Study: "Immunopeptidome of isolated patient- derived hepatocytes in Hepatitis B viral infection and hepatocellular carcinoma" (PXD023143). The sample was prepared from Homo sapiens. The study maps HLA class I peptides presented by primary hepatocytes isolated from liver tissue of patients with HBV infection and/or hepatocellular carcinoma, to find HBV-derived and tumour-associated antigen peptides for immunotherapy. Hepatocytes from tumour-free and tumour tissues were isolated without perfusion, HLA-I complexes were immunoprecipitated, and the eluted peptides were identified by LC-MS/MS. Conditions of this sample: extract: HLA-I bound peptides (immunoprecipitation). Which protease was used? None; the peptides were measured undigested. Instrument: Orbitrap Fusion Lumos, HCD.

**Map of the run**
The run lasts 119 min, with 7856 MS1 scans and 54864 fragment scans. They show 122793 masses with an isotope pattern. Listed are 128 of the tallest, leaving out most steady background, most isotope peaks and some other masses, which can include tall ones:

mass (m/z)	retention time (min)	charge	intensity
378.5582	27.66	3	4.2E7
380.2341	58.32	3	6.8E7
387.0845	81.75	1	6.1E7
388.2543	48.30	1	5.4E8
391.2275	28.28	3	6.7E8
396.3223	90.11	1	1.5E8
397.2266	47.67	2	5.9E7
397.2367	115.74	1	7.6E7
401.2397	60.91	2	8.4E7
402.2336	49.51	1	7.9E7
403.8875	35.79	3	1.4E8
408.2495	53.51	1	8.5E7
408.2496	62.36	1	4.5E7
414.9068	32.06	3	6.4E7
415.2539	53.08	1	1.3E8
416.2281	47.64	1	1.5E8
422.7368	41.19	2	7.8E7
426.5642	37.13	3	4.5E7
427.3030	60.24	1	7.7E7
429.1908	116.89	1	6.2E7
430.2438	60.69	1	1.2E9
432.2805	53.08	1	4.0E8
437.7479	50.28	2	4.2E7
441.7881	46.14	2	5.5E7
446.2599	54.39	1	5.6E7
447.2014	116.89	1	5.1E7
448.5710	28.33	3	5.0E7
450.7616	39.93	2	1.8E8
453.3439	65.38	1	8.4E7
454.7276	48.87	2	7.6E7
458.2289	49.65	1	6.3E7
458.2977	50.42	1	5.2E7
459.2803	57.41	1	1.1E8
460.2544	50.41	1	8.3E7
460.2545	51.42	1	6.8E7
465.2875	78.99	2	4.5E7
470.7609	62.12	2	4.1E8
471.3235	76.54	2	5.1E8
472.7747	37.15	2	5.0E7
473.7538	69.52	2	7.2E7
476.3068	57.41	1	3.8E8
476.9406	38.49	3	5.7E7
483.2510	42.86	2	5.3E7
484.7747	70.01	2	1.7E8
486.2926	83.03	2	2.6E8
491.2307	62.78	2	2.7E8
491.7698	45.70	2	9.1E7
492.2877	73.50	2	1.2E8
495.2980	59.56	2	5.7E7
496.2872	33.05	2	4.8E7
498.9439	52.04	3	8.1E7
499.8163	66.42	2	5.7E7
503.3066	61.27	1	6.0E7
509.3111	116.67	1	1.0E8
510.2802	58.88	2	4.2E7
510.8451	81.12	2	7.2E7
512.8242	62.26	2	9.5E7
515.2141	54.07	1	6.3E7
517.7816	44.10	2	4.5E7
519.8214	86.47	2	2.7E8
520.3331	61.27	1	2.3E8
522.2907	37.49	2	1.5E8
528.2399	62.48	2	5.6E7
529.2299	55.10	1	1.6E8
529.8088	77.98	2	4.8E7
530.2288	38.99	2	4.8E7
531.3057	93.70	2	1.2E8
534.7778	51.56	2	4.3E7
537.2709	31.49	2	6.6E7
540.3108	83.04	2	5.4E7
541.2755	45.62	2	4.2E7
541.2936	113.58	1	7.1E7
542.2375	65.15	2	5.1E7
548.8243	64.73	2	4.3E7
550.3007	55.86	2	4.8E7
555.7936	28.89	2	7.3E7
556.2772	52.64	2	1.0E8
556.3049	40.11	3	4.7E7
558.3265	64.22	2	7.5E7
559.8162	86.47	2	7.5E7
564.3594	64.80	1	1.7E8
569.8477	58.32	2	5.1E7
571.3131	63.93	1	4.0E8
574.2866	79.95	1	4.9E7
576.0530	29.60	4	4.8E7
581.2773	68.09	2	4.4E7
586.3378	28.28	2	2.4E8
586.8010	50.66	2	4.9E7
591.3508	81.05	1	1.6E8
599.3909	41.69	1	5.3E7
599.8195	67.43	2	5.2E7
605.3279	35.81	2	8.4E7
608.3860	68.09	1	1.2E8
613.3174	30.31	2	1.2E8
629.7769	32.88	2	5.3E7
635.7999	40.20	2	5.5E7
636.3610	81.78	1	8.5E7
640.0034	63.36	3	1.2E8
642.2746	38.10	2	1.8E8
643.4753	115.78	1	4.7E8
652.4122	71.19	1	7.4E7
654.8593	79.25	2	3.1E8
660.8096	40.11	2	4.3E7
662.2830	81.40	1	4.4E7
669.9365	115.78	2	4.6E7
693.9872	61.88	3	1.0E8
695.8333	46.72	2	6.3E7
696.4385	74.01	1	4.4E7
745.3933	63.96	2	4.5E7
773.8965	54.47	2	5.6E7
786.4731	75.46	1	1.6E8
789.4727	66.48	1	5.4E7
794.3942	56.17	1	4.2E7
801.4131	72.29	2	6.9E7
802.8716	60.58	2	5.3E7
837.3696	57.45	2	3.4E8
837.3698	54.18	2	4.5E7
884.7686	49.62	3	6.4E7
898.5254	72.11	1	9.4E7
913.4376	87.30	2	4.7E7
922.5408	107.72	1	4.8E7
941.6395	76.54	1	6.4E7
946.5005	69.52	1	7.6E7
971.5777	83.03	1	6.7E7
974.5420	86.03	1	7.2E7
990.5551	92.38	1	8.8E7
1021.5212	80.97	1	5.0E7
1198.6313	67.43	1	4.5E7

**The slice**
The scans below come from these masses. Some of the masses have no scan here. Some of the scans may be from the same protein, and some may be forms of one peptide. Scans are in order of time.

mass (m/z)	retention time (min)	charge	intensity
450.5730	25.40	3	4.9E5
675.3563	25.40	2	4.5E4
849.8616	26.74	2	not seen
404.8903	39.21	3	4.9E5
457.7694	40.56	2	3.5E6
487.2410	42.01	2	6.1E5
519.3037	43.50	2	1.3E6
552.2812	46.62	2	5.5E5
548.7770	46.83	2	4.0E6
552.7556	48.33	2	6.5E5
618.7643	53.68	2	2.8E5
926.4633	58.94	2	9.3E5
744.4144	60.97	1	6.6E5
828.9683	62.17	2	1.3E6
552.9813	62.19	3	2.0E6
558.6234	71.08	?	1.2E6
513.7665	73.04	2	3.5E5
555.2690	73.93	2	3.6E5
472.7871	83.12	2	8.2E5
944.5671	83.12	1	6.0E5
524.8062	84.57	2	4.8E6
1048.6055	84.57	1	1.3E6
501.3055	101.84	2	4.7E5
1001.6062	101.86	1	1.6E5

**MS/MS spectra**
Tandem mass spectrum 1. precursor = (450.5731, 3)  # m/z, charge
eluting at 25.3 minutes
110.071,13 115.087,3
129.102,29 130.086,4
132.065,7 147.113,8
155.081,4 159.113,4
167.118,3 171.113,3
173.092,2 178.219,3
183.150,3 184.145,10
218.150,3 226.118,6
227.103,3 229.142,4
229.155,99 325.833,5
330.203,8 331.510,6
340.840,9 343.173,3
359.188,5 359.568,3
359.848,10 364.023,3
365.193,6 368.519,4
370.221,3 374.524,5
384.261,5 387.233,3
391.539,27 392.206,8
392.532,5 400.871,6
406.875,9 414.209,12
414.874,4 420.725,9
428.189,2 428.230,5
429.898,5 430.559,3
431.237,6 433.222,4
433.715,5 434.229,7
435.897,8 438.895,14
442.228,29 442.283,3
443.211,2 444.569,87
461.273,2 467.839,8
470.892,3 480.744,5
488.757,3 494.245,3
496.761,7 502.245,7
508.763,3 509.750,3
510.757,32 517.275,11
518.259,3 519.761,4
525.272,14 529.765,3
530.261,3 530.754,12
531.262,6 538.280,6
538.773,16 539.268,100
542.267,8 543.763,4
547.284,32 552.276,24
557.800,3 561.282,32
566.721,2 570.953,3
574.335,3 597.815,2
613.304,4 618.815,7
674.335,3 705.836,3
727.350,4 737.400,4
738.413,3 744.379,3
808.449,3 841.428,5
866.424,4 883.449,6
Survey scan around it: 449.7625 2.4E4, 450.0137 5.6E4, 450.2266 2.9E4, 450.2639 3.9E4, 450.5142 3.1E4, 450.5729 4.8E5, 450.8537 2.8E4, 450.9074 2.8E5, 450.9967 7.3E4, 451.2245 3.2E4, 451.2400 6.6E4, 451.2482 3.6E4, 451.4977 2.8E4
Marked peaks: 229.155: y2 +PL | 330.203: y3 +T | 737.400: y6 +NRH | 808.449: y7 +A | 343.173: b3 +REG | 414.209: b4 +A | 542.267: b5 +Q | 613.304: b6 +A | 727.350: b7 +N | 883.449: b8 +R | 442.228: b8²⁺ | 510.757: b9²⁺ +H | 561.282: b10²⁺ +T | 866.424: b8-NH3 | 433.222: b8-H2O²⁺ | 433.715: b8-NH3²⁺ | 502.245: b9-NH3²⁺ | 552.276: b10-H2O²⁺ | 444.569: precursor-H2O³⁺ | 110.071: imm. H
Peptide matches: {"REGAQANRHTPL": "99%"}
Source protein: Methylcrotonoyl-CoA carboxylase subunit alpha, mitochondrial (MCCC1, Q96RQ3)

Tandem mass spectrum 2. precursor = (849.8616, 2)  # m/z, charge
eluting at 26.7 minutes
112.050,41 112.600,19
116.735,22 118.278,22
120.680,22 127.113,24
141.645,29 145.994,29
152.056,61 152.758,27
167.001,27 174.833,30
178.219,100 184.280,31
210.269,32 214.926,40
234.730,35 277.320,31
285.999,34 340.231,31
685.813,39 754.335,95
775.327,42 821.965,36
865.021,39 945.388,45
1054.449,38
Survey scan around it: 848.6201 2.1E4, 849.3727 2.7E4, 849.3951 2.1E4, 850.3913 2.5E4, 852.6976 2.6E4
Marked peaks: none made
Peptide matches: not identified

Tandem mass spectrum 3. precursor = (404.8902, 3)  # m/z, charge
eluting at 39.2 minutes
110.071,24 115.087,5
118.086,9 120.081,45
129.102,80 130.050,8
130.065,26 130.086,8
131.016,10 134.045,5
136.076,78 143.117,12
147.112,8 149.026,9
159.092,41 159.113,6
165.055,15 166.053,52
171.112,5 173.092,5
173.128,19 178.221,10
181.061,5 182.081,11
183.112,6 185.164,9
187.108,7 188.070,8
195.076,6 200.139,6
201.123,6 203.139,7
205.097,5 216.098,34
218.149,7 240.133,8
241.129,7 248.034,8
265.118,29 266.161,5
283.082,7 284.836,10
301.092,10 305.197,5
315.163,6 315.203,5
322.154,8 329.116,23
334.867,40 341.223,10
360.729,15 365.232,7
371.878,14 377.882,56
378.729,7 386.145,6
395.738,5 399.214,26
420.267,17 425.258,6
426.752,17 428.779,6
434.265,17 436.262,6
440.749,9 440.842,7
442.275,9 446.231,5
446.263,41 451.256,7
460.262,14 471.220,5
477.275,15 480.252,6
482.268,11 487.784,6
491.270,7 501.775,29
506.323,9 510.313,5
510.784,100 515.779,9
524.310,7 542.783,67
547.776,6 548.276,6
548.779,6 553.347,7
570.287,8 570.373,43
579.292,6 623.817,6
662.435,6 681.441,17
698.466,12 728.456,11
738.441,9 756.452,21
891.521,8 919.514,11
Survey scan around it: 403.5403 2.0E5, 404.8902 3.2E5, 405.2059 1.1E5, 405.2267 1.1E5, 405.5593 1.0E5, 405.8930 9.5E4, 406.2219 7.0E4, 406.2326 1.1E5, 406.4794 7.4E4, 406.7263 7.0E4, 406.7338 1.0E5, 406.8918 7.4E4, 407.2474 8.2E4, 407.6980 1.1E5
Marked peaks: 166.053: y1 +M[Oxidation] | 329.116: y2 +Y | 542.783: y8²⁺ | 570.373: b5 | 698.466: b6 +K | 524.310: b8²⁺ +WY | 265.118: y2-CH4SO | 579.292: y4-CH4SO | 919.514: y7-CH4SO | 510.784: y8-CH4SO²⁺ | 553.347: b5-NH3 | 681.441: b6-NH3 | 341.223: b6-NH3²⁺ | 434.265: b7-NH3²⁺ | 399.214: precursor-NH3³⁺ | 442.275: internal TRLA | 136.076: imm. Y | 159.092: imm. W
Peptide matches: {"KTRLAKWYM[Oxidation]": "95%"}
Source protein: AP-2 complex subunit sigma (AP2S1, P53680)

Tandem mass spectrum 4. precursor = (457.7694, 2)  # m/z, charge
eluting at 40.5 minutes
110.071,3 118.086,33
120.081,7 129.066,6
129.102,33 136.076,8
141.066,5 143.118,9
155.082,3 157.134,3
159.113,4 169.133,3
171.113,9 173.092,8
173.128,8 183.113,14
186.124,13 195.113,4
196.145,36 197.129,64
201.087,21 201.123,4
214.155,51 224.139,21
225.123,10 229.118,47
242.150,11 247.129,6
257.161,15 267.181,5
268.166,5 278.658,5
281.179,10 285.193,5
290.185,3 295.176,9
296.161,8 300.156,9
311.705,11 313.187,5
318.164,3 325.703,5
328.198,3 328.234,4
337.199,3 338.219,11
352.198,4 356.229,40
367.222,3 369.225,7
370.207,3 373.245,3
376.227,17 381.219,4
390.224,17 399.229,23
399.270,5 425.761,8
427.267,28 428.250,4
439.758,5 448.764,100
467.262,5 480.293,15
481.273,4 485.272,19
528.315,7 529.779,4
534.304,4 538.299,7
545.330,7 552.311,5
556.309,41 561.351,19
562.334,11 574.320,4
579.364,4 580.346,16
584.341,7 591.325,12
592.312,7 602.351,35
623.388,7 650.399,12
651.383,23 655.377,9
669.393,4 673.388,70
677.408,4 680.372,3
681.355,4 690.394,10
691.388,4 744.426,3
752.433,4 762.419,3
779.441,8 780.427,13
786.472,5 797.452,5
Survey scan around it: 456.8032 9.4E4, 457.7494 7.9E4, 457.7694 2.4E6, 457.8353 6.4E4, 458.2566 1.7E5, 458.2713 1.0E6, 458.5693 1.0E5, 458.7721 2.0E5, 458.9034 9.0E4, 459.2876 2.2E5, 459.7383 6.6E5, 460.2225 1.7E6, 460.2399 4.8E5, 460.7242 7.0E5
Marked peaks: 118.086: y1 +V | 247.129: y2 +E | 318.164: y3 +A | 545.330: y5 +KV | 602.351: y6 +G | 673.388: y7 +A | 337.199: y7²⁺ | 786.472: y8 +L | 242.150: b2 +QL | 313.187: b3 +A | 370.207: b4 +G | 797.452: b8 | 399.229: b8²⁺ | 229.118: y2-H2O | 300.156: y3-H2O | 584.341: y6-H2O | 655.377: y7-H2O | 224.139: b2-H2O | 225.123: b2-NH3 | 295.176: b3-H2O | 296.161: b3-NH3 | 352.198: b4-H2O | 480.293: b5-H2O | 481.273: b5-NH3 | 579.364: b6-H2O | 580.346: b6-NH3 | 290.185: b6-H2O²⁺ | 650.399: b7-H2O | 651.383: b7-NH3 | 325.703: b7-H2O²⁺ | 779.441: b8-H2O | 780.427: b8-NH3 | 390.224: b8-H2O²⁺ | 214.155: a2 | 285.193: a3 | 448.764: precursor-H2O²⁺ | 129.066: internal AG | 143.118: internal VA-CO | 171.113: internal VA | 173.092: internal AE-CO | 186.124: internal GK | 201.087: internal AE | 257.161: internal AGK | 356.229: internal AGKV | 428.250: internal KVAE
Peptide matches: {"QLAGKVAEV": "99%"}
Source protein: Arginase-1 (ARG1, P05089)

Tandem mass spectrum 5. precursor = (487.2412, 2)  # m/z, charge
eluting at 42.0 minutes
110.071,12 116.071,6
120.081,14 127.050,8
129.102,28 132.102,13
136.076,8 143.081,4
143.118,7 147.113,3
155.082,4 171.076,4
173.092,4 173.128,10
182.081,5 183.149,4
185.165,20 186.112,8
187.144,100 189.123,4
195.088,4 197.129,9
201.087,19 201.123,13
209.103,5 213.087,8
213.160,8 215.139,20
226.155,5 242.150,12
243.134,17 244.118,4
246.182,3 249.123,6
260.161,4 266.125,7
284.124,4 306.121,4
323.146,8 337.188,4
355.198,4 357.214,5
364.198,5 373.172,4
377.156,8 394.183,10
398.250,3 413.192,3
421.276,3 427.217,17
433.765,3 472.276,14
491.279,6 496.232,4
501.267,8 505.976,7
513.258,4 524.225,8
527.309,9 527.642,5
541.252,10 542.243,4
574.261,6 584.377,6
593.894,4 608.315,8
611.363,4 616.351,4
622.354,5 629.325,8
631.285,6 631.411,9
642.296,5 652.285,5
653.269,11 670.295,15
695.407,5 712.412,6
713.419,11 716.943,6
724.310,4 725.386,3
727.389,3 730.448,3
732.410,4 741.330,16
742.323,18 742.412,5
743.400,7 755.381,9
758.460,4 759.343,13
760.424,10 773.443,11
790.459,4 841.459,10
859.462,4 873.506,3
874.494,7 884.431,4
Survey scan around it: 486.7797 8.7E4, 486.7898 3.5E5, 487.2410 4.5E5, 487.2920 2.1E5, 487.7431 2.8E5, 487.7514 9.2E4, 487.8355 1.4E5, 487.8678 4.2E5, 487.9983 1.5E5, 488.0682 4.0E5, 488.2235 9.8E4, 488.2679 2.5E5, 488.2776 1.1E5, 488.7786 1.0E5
Marked peaks: 574.261: y5 | 631.285: y6 +G | 759.343: y7 +Q | 215.139: b2 +TL | 608.315: b6 | 755.381: b7 +F | 884.431: b8 +E | 201.087: y2-H2O | 741.330: y7-H2O | 742.323: y7-NH3 | 197.129: b2-H2O | 187.144: a2 | 727.389: a7 | 266.125: internal GHA | 323.146: internal QGH | 394.183: internal QGHA | 413.192: internal GHAF | 110.071: imm. H | 120.081: imm. F
Peptide matches: {"TLQGHAFEA": "99%"}
Source protein: Methylcrotonoyl-CoA carboxylase subunit alpha, mitochondrial (MCCC1, Q96RQ3)

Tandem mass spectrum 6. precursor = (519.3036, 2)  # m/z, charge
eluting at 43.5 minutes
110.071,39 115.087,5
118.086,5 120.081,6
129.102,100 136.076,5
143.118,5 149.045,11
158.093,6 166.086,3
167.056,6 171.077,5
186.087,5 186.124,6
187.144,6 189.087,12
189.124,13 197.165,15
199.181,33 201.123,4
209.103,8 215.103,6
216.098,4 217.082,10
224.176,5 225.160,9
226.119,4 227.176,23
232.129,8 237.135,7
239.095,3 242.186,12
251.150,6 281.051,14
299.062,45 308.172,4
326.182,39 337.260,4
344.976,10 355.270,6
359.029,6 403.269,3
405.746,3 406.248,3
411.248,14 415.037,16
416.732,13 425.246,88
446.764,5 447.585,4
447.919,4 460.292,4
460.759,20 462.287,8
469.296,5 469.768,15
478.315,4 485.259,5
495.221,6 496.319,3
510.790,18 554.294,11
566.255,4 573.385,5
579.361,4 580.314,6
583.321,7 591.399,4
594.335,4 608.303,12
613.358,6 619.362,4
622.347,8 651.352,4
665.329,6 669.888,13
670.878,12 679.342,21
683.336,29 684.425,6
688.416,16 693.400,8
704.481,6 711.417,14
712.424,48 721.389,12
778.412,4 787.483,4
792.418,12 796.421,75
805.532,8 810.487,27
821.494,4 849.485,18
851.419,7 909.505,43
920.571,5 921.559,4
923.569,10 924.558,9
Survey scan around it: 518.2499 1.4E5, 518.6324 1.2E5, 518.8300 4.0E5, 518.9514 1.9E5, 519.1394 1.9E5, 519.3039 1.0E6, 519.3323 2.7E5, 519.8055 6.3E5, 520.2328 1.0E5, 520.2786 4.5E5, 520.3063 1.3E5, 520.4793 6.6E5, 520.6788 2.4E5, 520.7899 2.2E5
Marked peaks: 118.086: y1 +V | 189.124: y2 +A | 326.182: y3 +H | 554.294: y5 +EV | 683.336: y6 +E | 796.421: y7 +I | 909.505: y8 +L | 242.186: b2 +KL | 355.270: b3 +I | 613.358: b5 +EE | 712.424: b6 +V | 849.485: b7 +H | 460.759: b8²⁺ +A | 308.172: y3-H2O | 665.329: y6-H2O | 778.412: y7-H2O | 224.176: b2-H2O | 225.160: b2-NH3 | 337.260: b3-H2O | 416.732: b7-NH3²⁺ | 684.425: a6 | 510.790: precursor-NH3²⁺ | 209.103: internal HA | 237.135: internal VH | 485.259: internal LIEE | 495.221: internal EEVH | 110.071: imm. H
Peptide matches: {"KLIEEVHAV": "99%"}
Source protein: AP-2 complex subunit sigma (AP2S1, P53680)
Likely co-fragmented peptide: ILVKHLTNV (2+), giving 227.176: b2 | 232.129: y2 | 583.321: y5 | 591.399: b5 | 704.481: b6 | 711.417: y6 | 805.532: b7 | 810.487: y7 | 923.569: y8

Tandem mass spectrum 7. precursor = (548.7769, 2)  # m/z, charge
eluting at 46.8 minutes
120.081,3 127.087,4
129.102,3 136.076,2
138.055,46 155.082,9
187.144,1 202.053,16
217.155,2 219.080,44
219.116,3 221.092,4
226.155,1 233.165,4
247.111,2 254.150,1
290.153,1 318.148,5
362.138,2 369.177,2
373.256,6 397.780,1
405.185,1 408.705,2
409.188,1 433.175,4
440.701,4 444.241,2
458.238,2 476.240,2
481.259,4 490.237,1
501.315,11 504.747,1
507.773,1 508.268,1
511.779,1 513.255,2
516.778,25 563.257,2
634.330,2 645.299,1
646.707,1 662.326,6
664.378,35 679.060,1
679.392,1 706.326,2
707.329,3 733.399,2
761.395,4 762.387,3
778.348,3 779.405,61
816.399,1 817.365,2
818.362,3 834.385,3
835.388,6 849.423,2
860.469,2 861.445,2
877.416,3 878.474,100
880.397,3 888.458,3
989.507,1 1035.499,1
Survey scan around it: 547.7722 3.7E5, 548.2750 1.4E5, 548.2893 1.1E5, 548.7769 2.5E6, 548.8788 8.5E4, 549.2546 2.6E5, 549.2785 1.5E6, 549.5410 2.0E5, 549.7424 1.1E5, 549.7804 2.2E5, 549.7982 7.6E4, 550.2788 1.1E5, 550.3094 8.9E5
Marked peaks: 217.155: y2 +VV | 373.256: y3 +R | 501.315: y4 +Q | 664.378: y5 +Y | 779.405: y6 +D | 878.474: y7 +V | 513.255: y8²⁺ +M[Oxidation] | 219.080: b2 +AM[Oxidation] | 318.148: b3 +V | 433.175: b4 +D | 880.397: b7 +YQR | 440.701: b7²⁺ | 490.237: b8²⁺ +V | 761.395: y6-H2O | 860.469: y7-H2O | 861.445: y7-NH3 | 481.259: y8-CH4SO²⁺ | 504.747: y8-NH3²⁺ | 155.082: b2-CH4SO | 254.150: b3-CH4SO | 369.177: b4-CH4SO | 816.399: b7-CH4SO | 290.153: a3 | 516.778: precursor-CH4SO²⁺ | 219.116: internal M[Oxidation]V-CO | 247.111: internal M[Oxidation]V | 362.138: internal M[Oxidation]VD | 563.257: internal DYQR | 136.076: imm. Y
Peptide matches: {"AM[Oxidation]VDYQRVV": "99%"}
Source protein: S-adenosylmethionine synthase isoform type-1 (MAT1A, Q00266)

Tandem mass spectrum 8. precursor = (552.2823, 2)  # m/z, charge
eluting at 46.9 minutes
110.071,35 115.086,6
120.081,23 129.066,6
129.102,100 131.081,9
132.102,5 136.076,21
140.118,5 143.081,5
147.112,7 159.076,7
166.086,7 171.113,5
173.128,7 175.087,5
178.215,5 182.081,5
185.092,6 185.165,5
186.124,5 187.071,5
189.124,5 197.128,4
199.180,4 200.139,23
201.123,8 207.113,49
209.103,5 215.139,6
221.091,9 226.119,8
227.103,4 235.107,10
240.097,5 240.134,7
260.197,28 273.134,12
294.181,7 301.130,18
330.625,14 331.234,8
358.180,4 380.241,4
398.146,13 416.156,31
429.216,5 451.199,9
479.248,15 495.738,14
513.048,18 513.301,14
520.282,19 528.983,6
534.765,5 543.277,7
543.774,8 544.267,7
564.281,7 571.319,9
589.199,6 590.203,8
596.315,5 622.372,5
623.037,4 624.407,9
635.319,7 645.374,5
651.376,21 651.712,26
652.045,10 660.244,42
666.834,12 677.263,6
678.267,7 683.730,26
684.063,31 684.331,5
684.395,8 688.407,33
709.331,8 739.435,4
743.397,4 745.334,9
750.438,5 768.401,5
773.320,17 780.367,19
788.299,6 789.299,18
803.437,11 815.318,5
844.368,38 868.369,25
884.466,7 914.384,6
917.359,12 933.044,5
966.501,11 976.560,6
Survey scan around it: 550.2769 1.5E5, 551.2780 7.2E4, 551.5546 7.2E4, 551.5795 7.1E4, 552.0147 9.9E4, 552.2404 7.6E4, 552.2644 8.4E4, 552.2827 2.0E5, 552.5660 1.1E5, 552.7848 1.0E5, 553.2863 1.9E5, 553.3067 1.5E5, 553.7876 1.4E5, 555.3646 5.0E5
Marked peaks: 132.102: y1 +L | 260.197: y2 +K | 331.234: y3 +A | 688.407: y6 +PM[Oxidation]I | 803.437: y7 +D | 966.501: y8 +Y | 301.130: b2 +HY | 416.156: b3 +D | 660.244: b5 +PM[Oxidation] | 330.625: b5²⁺ | 773.320: b6 +I | 844.368: b7 +A | 624.407: y6-CH4SO | 739.435: y7-CH4SO | 398.146: b3-H2O | 709.331: b6-CH4SO | 780.367: b7-CH4SO | 273.134: a2 | 745.334: a6 | 520.282: precursor-CH4SO²⁺ | 543.277: precursor-H2O²⁺ | 543.774: precursor-NH3²⁺ | 358.180: internal PM[Oxidation]I | 429.216: internal PM[Oxidation]IA | 110.071: imm. H | 136.076: imm. Y
Peptide matches: {"HYDPM[Oxidation]IAKL": "99%"}
Source protein: Methylcrotonoyl-CoA carboxylase subunit alpha, mitochondrial (MCCC1, Q96RQ3)

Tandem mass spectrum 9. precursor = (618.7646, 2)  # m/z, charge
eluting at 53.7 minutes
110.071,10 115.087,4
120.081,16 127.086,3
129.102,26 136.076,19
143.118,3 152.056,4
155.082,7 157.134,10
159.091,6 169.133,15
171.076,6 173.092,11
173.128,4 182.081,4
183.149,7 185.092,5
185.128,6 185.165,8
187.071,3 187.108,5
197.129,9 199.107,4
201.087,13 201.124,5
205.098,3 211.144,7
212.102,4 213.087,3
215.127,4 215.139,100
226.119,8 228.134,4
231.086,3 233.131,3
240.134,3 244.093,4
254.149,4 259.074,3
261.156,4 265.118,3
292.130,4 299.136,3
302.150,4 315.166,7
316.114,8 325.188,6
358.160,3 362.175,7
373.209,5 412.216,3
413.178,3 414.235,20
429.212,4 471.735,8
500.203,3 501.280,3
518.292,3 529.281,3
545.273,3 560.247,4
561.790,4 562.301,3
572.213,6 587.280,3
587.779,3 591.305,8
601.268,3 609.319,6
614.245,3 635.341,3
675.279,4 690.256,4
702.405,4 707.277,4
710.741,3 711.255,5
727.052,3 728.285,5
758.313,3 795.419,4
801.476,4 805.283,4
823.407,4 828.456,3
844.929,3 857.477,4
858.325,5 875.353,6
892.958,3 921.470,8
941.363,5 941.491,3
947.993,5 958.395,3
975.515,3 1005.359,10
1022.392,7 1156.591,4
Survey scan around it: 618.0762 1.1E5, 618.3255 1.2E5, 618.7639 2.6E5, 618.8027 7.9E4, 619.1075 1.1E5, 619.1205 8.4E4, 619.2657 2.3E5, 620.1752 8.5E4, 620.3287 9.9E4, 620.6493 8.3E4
Marked peaks: 215.139: y2 +PV | 362.175: y3 +M[Oxidation] | 201.087: b2 +AE | 316.114: b3 +D | 500.203: b5 +PS | 614.245: b6 +N | 728.285: b7 +N | 875.353: b8 +F | 1022.392: b9 +M[Oxidation] | 197.129: y2-H2O | 711.255: b7-NH3 | 858.325: b8-NH3 | 958.395: b9-CH4SO | 1005.359: b9-NH3 | 173.092: a2 | 299.136: internal PSN | 413.178: internal PSNN | 560.247: internal PSNNF | 120.081: imm. F
Peptide matches: {"AEDPSNNFM[Oxidation]PV": "99%"}
Source protein: Methylcrotonoyl-CoA carboxylase subunit alpha, mitochondrial (MCCC1, Q96RQ3)

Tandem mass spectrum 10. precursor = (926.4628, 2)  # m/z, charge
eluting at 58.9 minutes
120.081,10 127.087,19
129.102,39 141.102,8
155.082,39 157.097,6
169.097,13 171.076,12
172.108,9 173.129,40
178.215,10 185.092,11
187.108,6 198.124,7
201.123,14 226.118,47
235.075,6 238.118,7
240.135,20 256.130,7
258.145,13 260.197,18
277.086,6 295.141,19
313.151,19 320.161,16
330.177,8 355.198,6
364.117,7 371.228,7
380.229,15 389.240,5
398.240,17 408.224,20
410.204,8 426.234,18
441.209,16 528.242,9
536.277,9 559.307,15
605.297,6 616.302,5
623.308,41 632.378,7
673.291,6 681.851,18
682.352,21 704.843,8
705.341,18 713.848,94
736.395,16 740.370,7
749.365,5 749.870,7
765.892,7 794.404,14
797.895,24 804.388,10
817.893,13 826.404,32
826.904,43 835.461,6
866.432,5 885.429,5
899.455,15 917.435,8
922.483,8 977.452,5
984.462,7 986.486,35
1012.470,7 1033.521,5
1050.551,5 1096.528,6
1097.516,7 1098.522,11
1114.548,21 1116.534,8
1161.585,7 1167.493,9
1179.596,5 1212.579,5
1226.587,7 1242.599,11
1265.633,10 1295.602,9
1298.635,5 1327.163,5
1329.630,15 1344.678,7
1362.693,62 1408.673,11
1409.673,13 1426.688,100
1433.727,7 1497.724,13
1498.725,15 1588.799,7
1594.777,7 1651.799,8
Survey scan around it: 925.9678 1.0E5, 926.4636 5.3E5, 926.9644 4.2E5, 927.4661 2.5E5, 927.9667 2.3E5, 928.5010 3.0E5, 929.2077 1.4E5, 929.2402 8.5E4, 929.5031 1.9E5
Marked peaks: 260.197: y2 +KI | 389.240: y3 +E | 536.277: y4 +M[Oxidation] | 623.308: y5 +S | 736.395: y6 +L | 899.455: y7 +Y | 986.486: y8 +S | 1114.548: y9 +Q | 1242.599: y10 +Q | 1329.630: y11 +S | 1426.688: y12 +P | 713.848: y12²⁺ | 1497.724: y13 +A | 749.365: y13²⁺ | 1594.777: y14 +P | 797.895: y14²⁺ | 1651.799: y15 +G | 826.404: y15²⁺ | 201.123: b2 +SI | 258.145: b3 +G | 355.198: b4 +P | 426.234: b5 +A | 866.432: b9 | 1116.534: b11 +SY | 371.228: y3-H2O | 559.307: y5-CH4SO | 605.297: y5-H2O | 835.461: y7-CH4SO | 922.483: y8-CH4SO | 1050.551: y9-CH4SO | 1096.528: y9-H2O | 1097.516: y9-NH3 | 1265.633: y11-CH4SO | 1362.693: y12-CH4SO | 1408.673: y12-H2O | 1409.673: y12-NH3 | 681.851: y12-CH4SO²⁺ | 704.843: y12-H2O²⁺ | 705.341: y12-NH3²⁺ | 1433.727: y13-CH4SO | 765.892: y14-CH4SO²⁺ | 794.404: y15-CH4SO²⁺ | 817.893: y15-NH3²⁺ | 240.135: b3-H2O | 408.224: b5-H2O | 1098.522: b11-H2O | 1212.579: b12-NH3 | 1298.635: b13-H2O | 173.129: a2 | 398.240: a5 | 127.087: internal GP-CO | 141.102: internal PA-CO | 155.082: internal GP | 157.097: internal PS-CO | 169.097: internal PA | 185.092: internal PS | 226.118: internal GPA | 235.075: internal SM[Oxidation] | 238.118: internal APS-H2O | 256.130: internal APS | 277.086: internal M[Oxidation]E | 295.141: internal PSQ-H2O | 313.151: internal PSQ | 364.117: internal SM[Oxidation]E | 441.209: internal PSQQ | 528.242: internal PSQQS | 682.352: y12-CH4SO²⁺ M+1 | 749.870: y13²⁺ M+1 | 826.904: y15²⁺ M+1 | 1498.725: y13 M+1
Peptide matches: {"SIGPAPSQQSYLSM[Oxidation]EKI": "99%"}
Source protein: Methylcrotonoyl-CoA carboxylase subunit alpha, mitochondrial (MCCC1, Q96RQ3)

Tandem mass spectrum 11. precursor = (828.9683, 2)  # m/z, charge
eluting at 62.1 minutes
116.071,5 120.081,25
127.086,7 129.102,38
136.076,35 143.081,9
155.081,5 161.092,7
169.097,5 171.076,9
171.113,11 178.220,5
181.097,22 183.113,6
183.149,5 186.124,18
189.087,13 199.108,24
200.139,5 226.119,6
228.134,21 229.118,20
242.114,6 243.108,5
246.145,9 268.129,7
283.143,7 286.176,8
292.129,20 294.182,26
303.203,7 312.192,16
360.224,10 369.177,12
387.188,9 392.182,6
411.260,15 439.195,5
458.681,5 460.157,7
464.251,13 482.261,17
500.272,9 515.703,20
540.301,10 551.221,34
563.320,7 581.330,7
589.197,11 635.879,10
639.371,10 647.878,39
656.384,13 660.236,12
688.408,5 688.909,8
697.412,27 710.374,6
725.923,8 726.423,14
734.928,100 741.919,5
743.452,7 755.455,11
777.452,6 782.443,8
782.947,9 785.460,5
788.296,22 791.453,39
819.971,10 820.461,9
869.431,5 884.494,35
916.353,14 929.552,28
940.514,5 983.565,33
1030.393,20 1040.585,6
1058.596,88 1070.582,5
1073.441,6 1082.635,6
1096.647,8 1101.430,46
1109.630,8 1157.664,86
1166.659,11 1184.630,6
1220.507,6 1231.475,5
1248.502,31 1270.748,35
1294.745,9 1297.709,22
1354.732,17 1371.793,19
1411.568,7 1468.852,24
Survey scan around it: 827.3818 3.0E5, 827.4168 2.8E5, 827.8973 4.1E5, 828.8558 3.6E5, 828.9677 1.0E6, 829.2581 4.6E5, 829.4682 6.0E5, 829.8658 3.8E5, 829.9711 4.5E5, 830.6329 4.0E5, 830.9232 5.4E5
Marked peaks: 303.203: y3 +KVG | 360.224: y4 +G | 743.452: y7 +RNL | 929.552: y9 +VS | 1058.596: y10 +E | 1157.664: y11 +V | 1270.748: y12 +L | 635.879: y12²⁺ | 1371.793: y13 +T | 1468.852: y14 +P | 734.928: y14²⁺ | 189.087: b2 +ST | 387.188: b4 +PT | 500.272: b5 +L | 1070.582: b10 | 1184.630: b11 +N | 1297.709: b12 +L | 1354.732: b13 +G | 741.919: b14²⁺ +K | 791.453: b15²⁺ +V | 286.176: y3-NH3 | 726.423: y7-NH3 | 1040.585: y10-H2O | 725.923: y14-H2O²⁺ | 171.076: b2-H2O | 268.129: b3-H2O | 369.177: b4-H2O | 482.261: b5-H2O | 581.330: b6-H2O | 710.374: b7-H2O | 782.443: b15-H2O²⁺ | 161.092: a2 | 820.461: precursor-NH3²⁺ | 171.113: internal LG | 181.097: internal TP-H2O | 186.124: internal GK | 199.108: internal TP | 200.139: internal NL-CO | 228.134: internal NL | 229.118: internal VE | 294.182: internal PTL-H2O | 312.192: internal PTL | 411.260: internal PTLV | 540.301: internal PTLVE | 639.371: internal PTLVEV | 782.947: b15-H2O²⁺ M+1
Peptide matches: {"STPTLVEVSRNLGKVG": "99%"}
Source protein: Albumin (ALB, P02768)

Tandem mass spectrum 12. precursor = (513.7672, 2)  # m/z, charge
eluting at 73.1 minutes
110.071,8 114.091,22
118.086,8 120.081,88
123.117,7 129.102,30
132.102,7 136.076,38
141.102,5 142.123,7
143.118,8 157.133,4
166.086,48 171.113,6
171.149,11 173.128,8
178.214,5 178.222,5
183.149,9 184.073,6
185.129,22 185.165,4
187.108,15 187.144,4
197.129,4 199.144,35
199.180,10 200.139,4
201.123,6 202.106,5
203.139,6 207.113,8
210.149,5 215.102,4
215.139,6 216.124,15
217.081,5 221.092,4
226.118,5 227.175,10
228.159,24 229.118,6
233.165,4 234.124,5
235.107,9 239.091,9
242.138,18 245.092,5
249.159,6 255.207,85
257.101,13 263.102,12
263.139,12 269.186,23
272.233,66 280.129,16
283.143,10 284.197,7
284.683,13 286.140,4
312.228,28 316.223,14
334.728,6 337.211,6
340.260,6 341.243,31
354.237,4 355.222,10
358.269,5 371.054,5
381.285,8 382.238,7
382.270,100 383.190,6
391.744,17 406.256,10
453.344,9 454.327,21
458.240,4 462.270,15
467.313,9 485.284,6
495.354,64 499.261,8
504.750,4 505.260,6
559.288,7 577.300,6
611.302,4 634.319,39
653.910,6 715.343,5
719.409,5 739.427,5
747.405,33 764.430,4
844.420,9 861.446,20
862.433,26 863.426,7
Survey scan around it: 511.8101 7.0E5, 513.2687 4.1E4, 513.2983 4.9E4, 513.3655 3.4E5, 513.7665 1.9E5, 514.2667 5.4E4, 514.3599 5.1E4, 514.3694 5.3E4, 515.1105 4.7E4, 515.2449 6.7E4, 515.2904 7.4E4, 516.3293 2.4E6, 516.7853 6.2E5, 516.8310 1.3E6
Marked peaks: 166.086: y1 +F | 280.129: y2 +N | 462.270: b4 | 577.300: b5 +D | 634.319: b6 +G | 747.405: b7 +L | 861.446: b8 +N | 263.102: y2-NH3 | 559.288: b5-H2O | 844.420: b8-NH3 | 719.409: a7 | 286.140: internal DGL | 120.081: imm. F
Peptide matches: {"KSFVDGLNF": "99%"}
Source protein: Protein Tob1 (TOB1, P50616)

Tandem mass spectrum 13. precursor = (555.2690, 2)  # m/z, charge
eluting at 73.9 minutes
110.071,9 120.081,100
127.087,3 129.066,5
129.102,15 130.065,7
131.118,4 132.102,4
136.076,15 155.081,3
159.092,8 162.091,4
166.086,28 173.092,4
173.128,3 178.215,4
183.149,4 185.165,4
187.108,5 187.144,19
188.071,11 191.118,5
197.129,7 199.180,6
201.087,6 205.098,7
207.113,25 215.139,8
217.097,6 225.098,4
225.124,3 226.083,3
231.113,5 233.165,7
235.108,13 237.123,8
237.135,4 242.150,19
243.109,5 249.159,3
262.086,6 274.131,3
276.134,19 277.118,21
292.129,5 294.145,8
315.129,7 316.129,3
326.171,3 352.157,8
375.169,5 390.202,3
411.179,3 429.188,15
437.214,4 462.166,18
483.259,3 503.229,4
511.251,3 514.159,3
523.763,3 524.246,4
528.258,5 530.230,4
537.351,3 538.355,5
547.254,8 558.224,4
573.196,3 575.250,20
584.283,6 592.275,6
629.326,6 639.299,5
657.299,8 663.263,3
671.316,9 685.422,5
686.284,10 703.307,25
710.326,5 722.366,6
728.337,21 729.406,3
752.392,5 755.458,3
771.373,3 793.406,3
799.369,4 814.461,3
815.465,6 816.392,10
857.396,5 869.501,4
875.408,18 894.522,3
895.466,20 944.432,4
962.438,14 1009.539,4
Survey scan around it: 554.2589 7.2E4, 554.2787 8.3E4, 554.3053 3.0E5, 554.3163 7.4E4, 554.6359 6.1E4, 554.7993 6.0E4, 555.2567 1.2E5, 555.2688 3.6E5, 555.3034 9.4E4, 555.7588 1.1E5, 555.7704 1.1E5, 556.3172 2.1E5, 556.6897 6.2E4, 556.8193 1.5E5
Marked peaks: 166.086: y1 +F | 294.145: y2 +Q | 201.087: b2 +AE | 315.129: b3 +N | 462.166: b4 +M[Oxidation] | 575.250: b5 +I | 703.307: b6 +Q | 816.392: b7 +L | 276.134: y2-H2O | 277.118: y2-NH3 | 390.202: y3-NH3 | 511.251: b5-CH4SO | 558.224: b5-NH3 | 686.284: b6-NH3 | 752.392: b7-CH4SO | 799.369: b7-NH3 | 173.092: a2 | 547.254: a5 | 375.169: internal NM[Oxidation]I | 503.229: internal NM[Oxidation]IQ | 120.081: imm. F
Peptide matches: {"AENM[Oxidation]IQLQF": "99%"}
Source protein: Interferon-induced GTP-binding protein Mx2 (MX2, P20592)

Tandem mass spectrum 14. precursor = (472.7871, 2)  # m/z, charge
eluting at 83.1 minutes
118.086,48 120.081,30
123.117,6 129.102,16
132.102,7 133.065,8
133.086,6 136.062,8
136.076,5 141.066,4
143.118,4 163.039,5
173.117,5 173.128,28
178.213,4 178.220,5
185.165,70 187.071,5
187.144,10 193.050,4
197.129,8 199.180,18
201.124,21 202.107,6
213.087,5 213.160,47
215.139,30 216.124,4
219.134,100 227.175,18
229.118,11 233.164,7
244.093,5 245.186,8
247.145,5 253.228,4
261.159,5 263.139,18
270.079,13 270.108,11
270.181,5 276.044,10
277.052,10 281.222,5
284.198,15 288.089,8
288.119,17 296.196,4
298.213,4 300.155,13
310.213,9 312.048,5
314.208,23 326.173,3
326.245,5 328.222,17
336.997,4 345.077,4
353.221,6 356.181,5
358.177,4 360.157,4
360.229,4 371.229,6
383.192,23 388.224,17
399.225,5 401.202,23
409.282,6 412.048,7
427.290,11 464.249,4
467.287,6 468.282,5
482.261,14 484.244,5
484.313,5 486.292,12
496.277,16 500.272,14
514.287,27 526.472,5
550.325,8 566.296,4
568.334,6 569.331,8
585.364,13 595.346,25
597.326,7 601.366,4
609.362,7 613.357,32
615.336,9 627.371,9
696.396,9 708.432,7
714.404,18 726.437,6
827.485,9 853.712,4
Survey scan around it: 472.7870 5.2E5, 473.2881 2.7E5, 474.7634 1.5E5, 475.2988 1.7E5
Marked peaks: 118.086: y1 +V | 219.134: y2 +T | 213.160: b2 +VL | 270.181: b3 +G | 399.225: b4 +E | 500.272: b5 +T | 613.357: b6 +L | 726.437: b7 +L | 827.485: b8 +T | 201.124: y2-H2O | 314.208: y3-H2O | 427.290: y4-H2O | 714.404: y7-H2O | 482.261: b5-H2O | 595.346: b6-H2O | 708.432: b7-H2O | 185.165: a2 | 371.229: a4 | 585.364: a6 | 270.108: internal GET-H2O | 288.119: internal GET | 300.155: internal LGE | 310.213: internal TLL-H2O | 328.222: internal TLL | 401.202: internal LGET
Peptide matches: {"VLGETLLTV": "99%"}
Source protein: Transmembrane protein 132E (TMEM132E, Q6IEE7)

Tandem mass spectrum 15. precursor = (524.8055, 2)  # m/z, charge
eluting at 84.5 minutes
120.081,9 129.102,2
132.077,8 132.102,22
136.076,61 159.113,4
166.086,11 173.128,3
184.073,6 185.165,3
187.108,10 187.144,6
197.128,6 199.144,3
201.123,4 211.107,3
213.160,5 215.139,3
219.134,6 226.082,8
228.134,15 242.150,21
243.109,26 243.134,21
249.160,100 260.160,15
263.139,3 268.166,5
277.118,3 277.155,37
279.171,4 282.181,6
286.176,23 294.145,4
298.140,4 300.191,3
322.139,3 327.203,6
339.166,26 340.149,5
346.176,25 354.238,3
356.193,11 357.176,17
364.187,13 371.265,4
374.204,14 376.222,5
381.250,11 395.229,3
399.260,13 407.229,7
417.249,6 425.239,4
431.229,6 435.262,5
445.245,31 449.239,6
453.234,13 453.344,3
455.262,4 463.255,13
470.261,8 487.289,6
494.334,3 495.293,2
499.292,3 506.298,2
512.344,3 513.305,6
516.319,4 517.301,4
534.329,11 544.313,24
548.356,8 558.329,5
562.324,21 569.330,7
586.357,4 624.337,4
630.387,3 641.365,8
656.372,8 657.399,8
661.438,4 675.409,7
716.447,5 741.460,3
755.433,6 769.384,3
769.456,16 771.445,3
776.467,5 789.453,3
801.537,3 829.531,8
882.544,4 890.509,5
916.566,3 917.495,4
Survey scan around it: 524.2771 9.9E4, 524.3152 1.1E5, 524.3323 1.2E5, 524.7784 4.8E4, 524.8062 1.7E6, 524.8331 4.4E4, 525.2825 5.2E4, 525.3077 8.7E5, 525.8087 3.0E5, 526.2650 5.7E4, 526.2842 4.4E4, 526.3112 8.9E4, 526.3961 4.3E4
Marked peaks: 132.102: y1 +L | 260.160: y2 +Q | 374.204: y3 +N | 487.289: y4 +L | 586.357: y5 +V | 277.155: b2 +YL | 364.187: b3 +S | 463.255: b4 +V | 562.324: b5 +V | 675.409: b6 +L | 789.453: b7 +N | 242.150: y2-H2O | 243.134: y2-NH3 | 356.193: y3-H2O | 357.176: y3-NH3 | 470.261: y4-NH3 | 569.330: y5-NH3 | 755.433: y7-NH3 | 346.176: b3-H2O | 445.245: b4-H2O | 544.313: b5-H2O | 657.399: b6-H2O | 771.445: b7-H2O | 249.160: a2 | 435.262: a4 | 534.329: a5 | 159.113: internal SV-CO | 173.128: internal LS-CO | 185.165: internal VL-CO | 187.108: internal SV | 199.144: internal VV | 201.123: internal LS | 213.160: internal VL | 228.134: internal LN | 243.109: internal NQ | 268.166: internal SVV-H2O | 282.181: internal LSV-H2O | 286.176: internal SVV | 300.191: internal LSV | 327.203: internal VLN | 399.260: internal LSVV | 455.262: internal VLNQ | 136.076: imm. Y
Peptide matches: {"YLSVVLNQL": "99%"}
Source protein: Albumin (ALB, P02768)

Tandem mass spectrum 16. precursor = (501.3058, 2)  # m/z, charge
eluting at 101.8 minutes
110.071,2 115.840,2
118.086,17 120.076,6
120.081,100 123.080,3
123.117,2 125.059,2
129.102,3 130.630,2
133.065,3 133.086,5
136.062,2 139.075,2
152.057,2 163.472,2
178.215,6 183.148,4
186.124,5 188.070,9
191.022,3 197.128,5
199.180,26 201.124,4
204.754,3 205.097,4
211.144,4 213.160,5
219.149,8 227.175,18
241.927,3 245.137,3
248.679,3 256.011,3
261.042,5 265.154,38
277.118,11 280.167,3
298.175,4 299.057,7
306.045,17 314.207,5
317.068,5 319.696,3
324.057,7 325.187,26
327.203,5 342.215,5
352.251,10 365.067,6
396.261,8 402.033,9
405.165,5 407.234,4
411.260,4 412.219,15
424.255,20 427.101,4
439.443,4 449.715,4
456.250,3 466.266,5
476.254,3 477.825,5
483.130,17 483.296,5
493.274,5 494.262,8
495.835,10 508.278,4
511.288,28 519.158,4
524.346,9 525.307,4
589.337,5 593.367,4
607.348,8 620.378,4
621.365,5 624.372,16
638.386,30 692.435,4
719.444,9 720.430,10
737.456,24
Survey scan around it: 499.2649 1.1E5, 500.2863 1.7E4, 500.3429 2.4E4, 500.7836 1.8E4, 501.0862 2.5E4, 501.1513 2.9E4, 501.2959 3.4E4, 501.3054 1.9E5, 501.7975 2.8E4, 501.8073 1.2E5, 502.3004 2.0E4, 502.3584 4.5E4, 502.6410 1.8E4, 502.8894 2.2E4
Marked peaks: 118.086: y1 +V | 265.154: y2 +F | 227.175: b2 +IL | 314.207: b3 +S | 411.260: b4 +P | 524.346: b5 +L | 638.386: b6 +N | 737.456: b7 +V | 620.378: b6-H2O | 621.365: b6-NH3 | 719.444: b7-H2O | 720.430: b7-NH3 | 199.180: a2 | 183.148: internal PL-CO | 201.124: internal LS | 211.144: internal PL | 280.167: internal LSP-H2O | 298.175: internal LSP | 325.187: internal PLN | 327.203: internal LNV | 412.219: internal SPLN | 424.255: internal PLNV | 120.081: imm. F
Peptide matches: {"ILSPLNVFV": "99%"}
Source protein: Bridge-like lipid transfer protein family member 1 (BLTP1, Q2LD37)

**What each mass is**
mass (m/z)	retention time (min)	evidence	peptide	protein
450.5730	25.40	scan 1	REGAQANRHTPL	MCCC1
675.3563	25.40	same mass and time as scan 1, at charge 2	REGAQANRHTPL	MCCC1
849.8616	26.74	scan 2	unknown	-
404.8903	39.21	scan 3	KTRLAKWYM[Oxidation]	AP2S1
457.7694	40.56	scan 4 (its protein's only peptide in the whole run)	QLAGKVAEV	ARG1 (rests on one peptide)
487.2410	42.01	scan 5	TLQGHAFEA	MCCC1
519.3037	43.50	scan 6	KLIEEVHAV	AP2S1
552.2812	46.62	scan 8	HYDPM[Oxidation]IAKL	MCCC1
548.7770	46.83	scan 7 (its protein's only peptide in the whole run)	AM[Oxidation]VDYQRVV	MAT1A (rests on one peptide)
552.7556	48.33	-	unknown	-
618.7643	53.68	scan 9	AEDPSNNFM[Oxidation]PV	MCCC1
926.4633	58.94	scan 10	SIGPAPSQQSYLSM[Oxidation]EKI	MCCC1
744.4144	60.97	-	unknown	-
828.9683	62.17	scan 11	STPTLVEVSRNLGKVG	ALB
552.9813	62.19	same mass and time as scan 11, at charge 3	STPTLVEVSRNLGKVG	ALB
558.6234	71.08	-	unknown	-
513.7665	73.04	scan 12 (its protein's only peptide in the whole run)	KSFVDGLNF	TOB1 (rests on one peptide)
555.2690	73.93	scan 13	AENM[Oxidation]IQLQF	MX2
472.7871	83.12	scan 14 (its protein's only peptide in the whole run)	VLGETLLTV	TMEM132E (rests on one peptide)
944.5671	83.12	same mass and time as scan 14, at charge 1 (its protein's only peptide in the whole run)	VLGETLLTV	TMEM132E (rests on one peptide)
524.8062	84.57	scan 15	YLSVVLNQL	ALB
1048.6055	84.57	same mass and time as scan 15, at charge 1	YLSVVLNQL	ALB
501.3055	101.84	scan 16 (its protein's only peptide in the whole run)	ILSPLNVFV	BLTP1 (rests on one peptide)
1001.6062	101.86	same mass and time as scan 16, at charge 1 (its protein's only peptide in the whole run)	ILSPLNVFV	BLTP1 (rests on one peptide)

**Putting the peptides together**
- Scans 1, 5, 8, 9 and 10: 5 peptides of Methylcrotonoyl-CoA carboxylase subunit alpha, mitochondrial (MCCC1, Q96RQ3). These scans cover residues 97-113, 376-384, 388-398, 429-437 and 700-711 of its 725 residues.
- Scans 3 and 6: 2 peptides of AP-2 complex subunit sigma (AP2S1, P53680). These scans cover residues 13-21 and 30-38 of its 142 residues.
- Scans 11 and 15: 2 peptides of Albumin (ALB, P02768). These scans cover residues 443-458 and 476-484 of its 609 residues.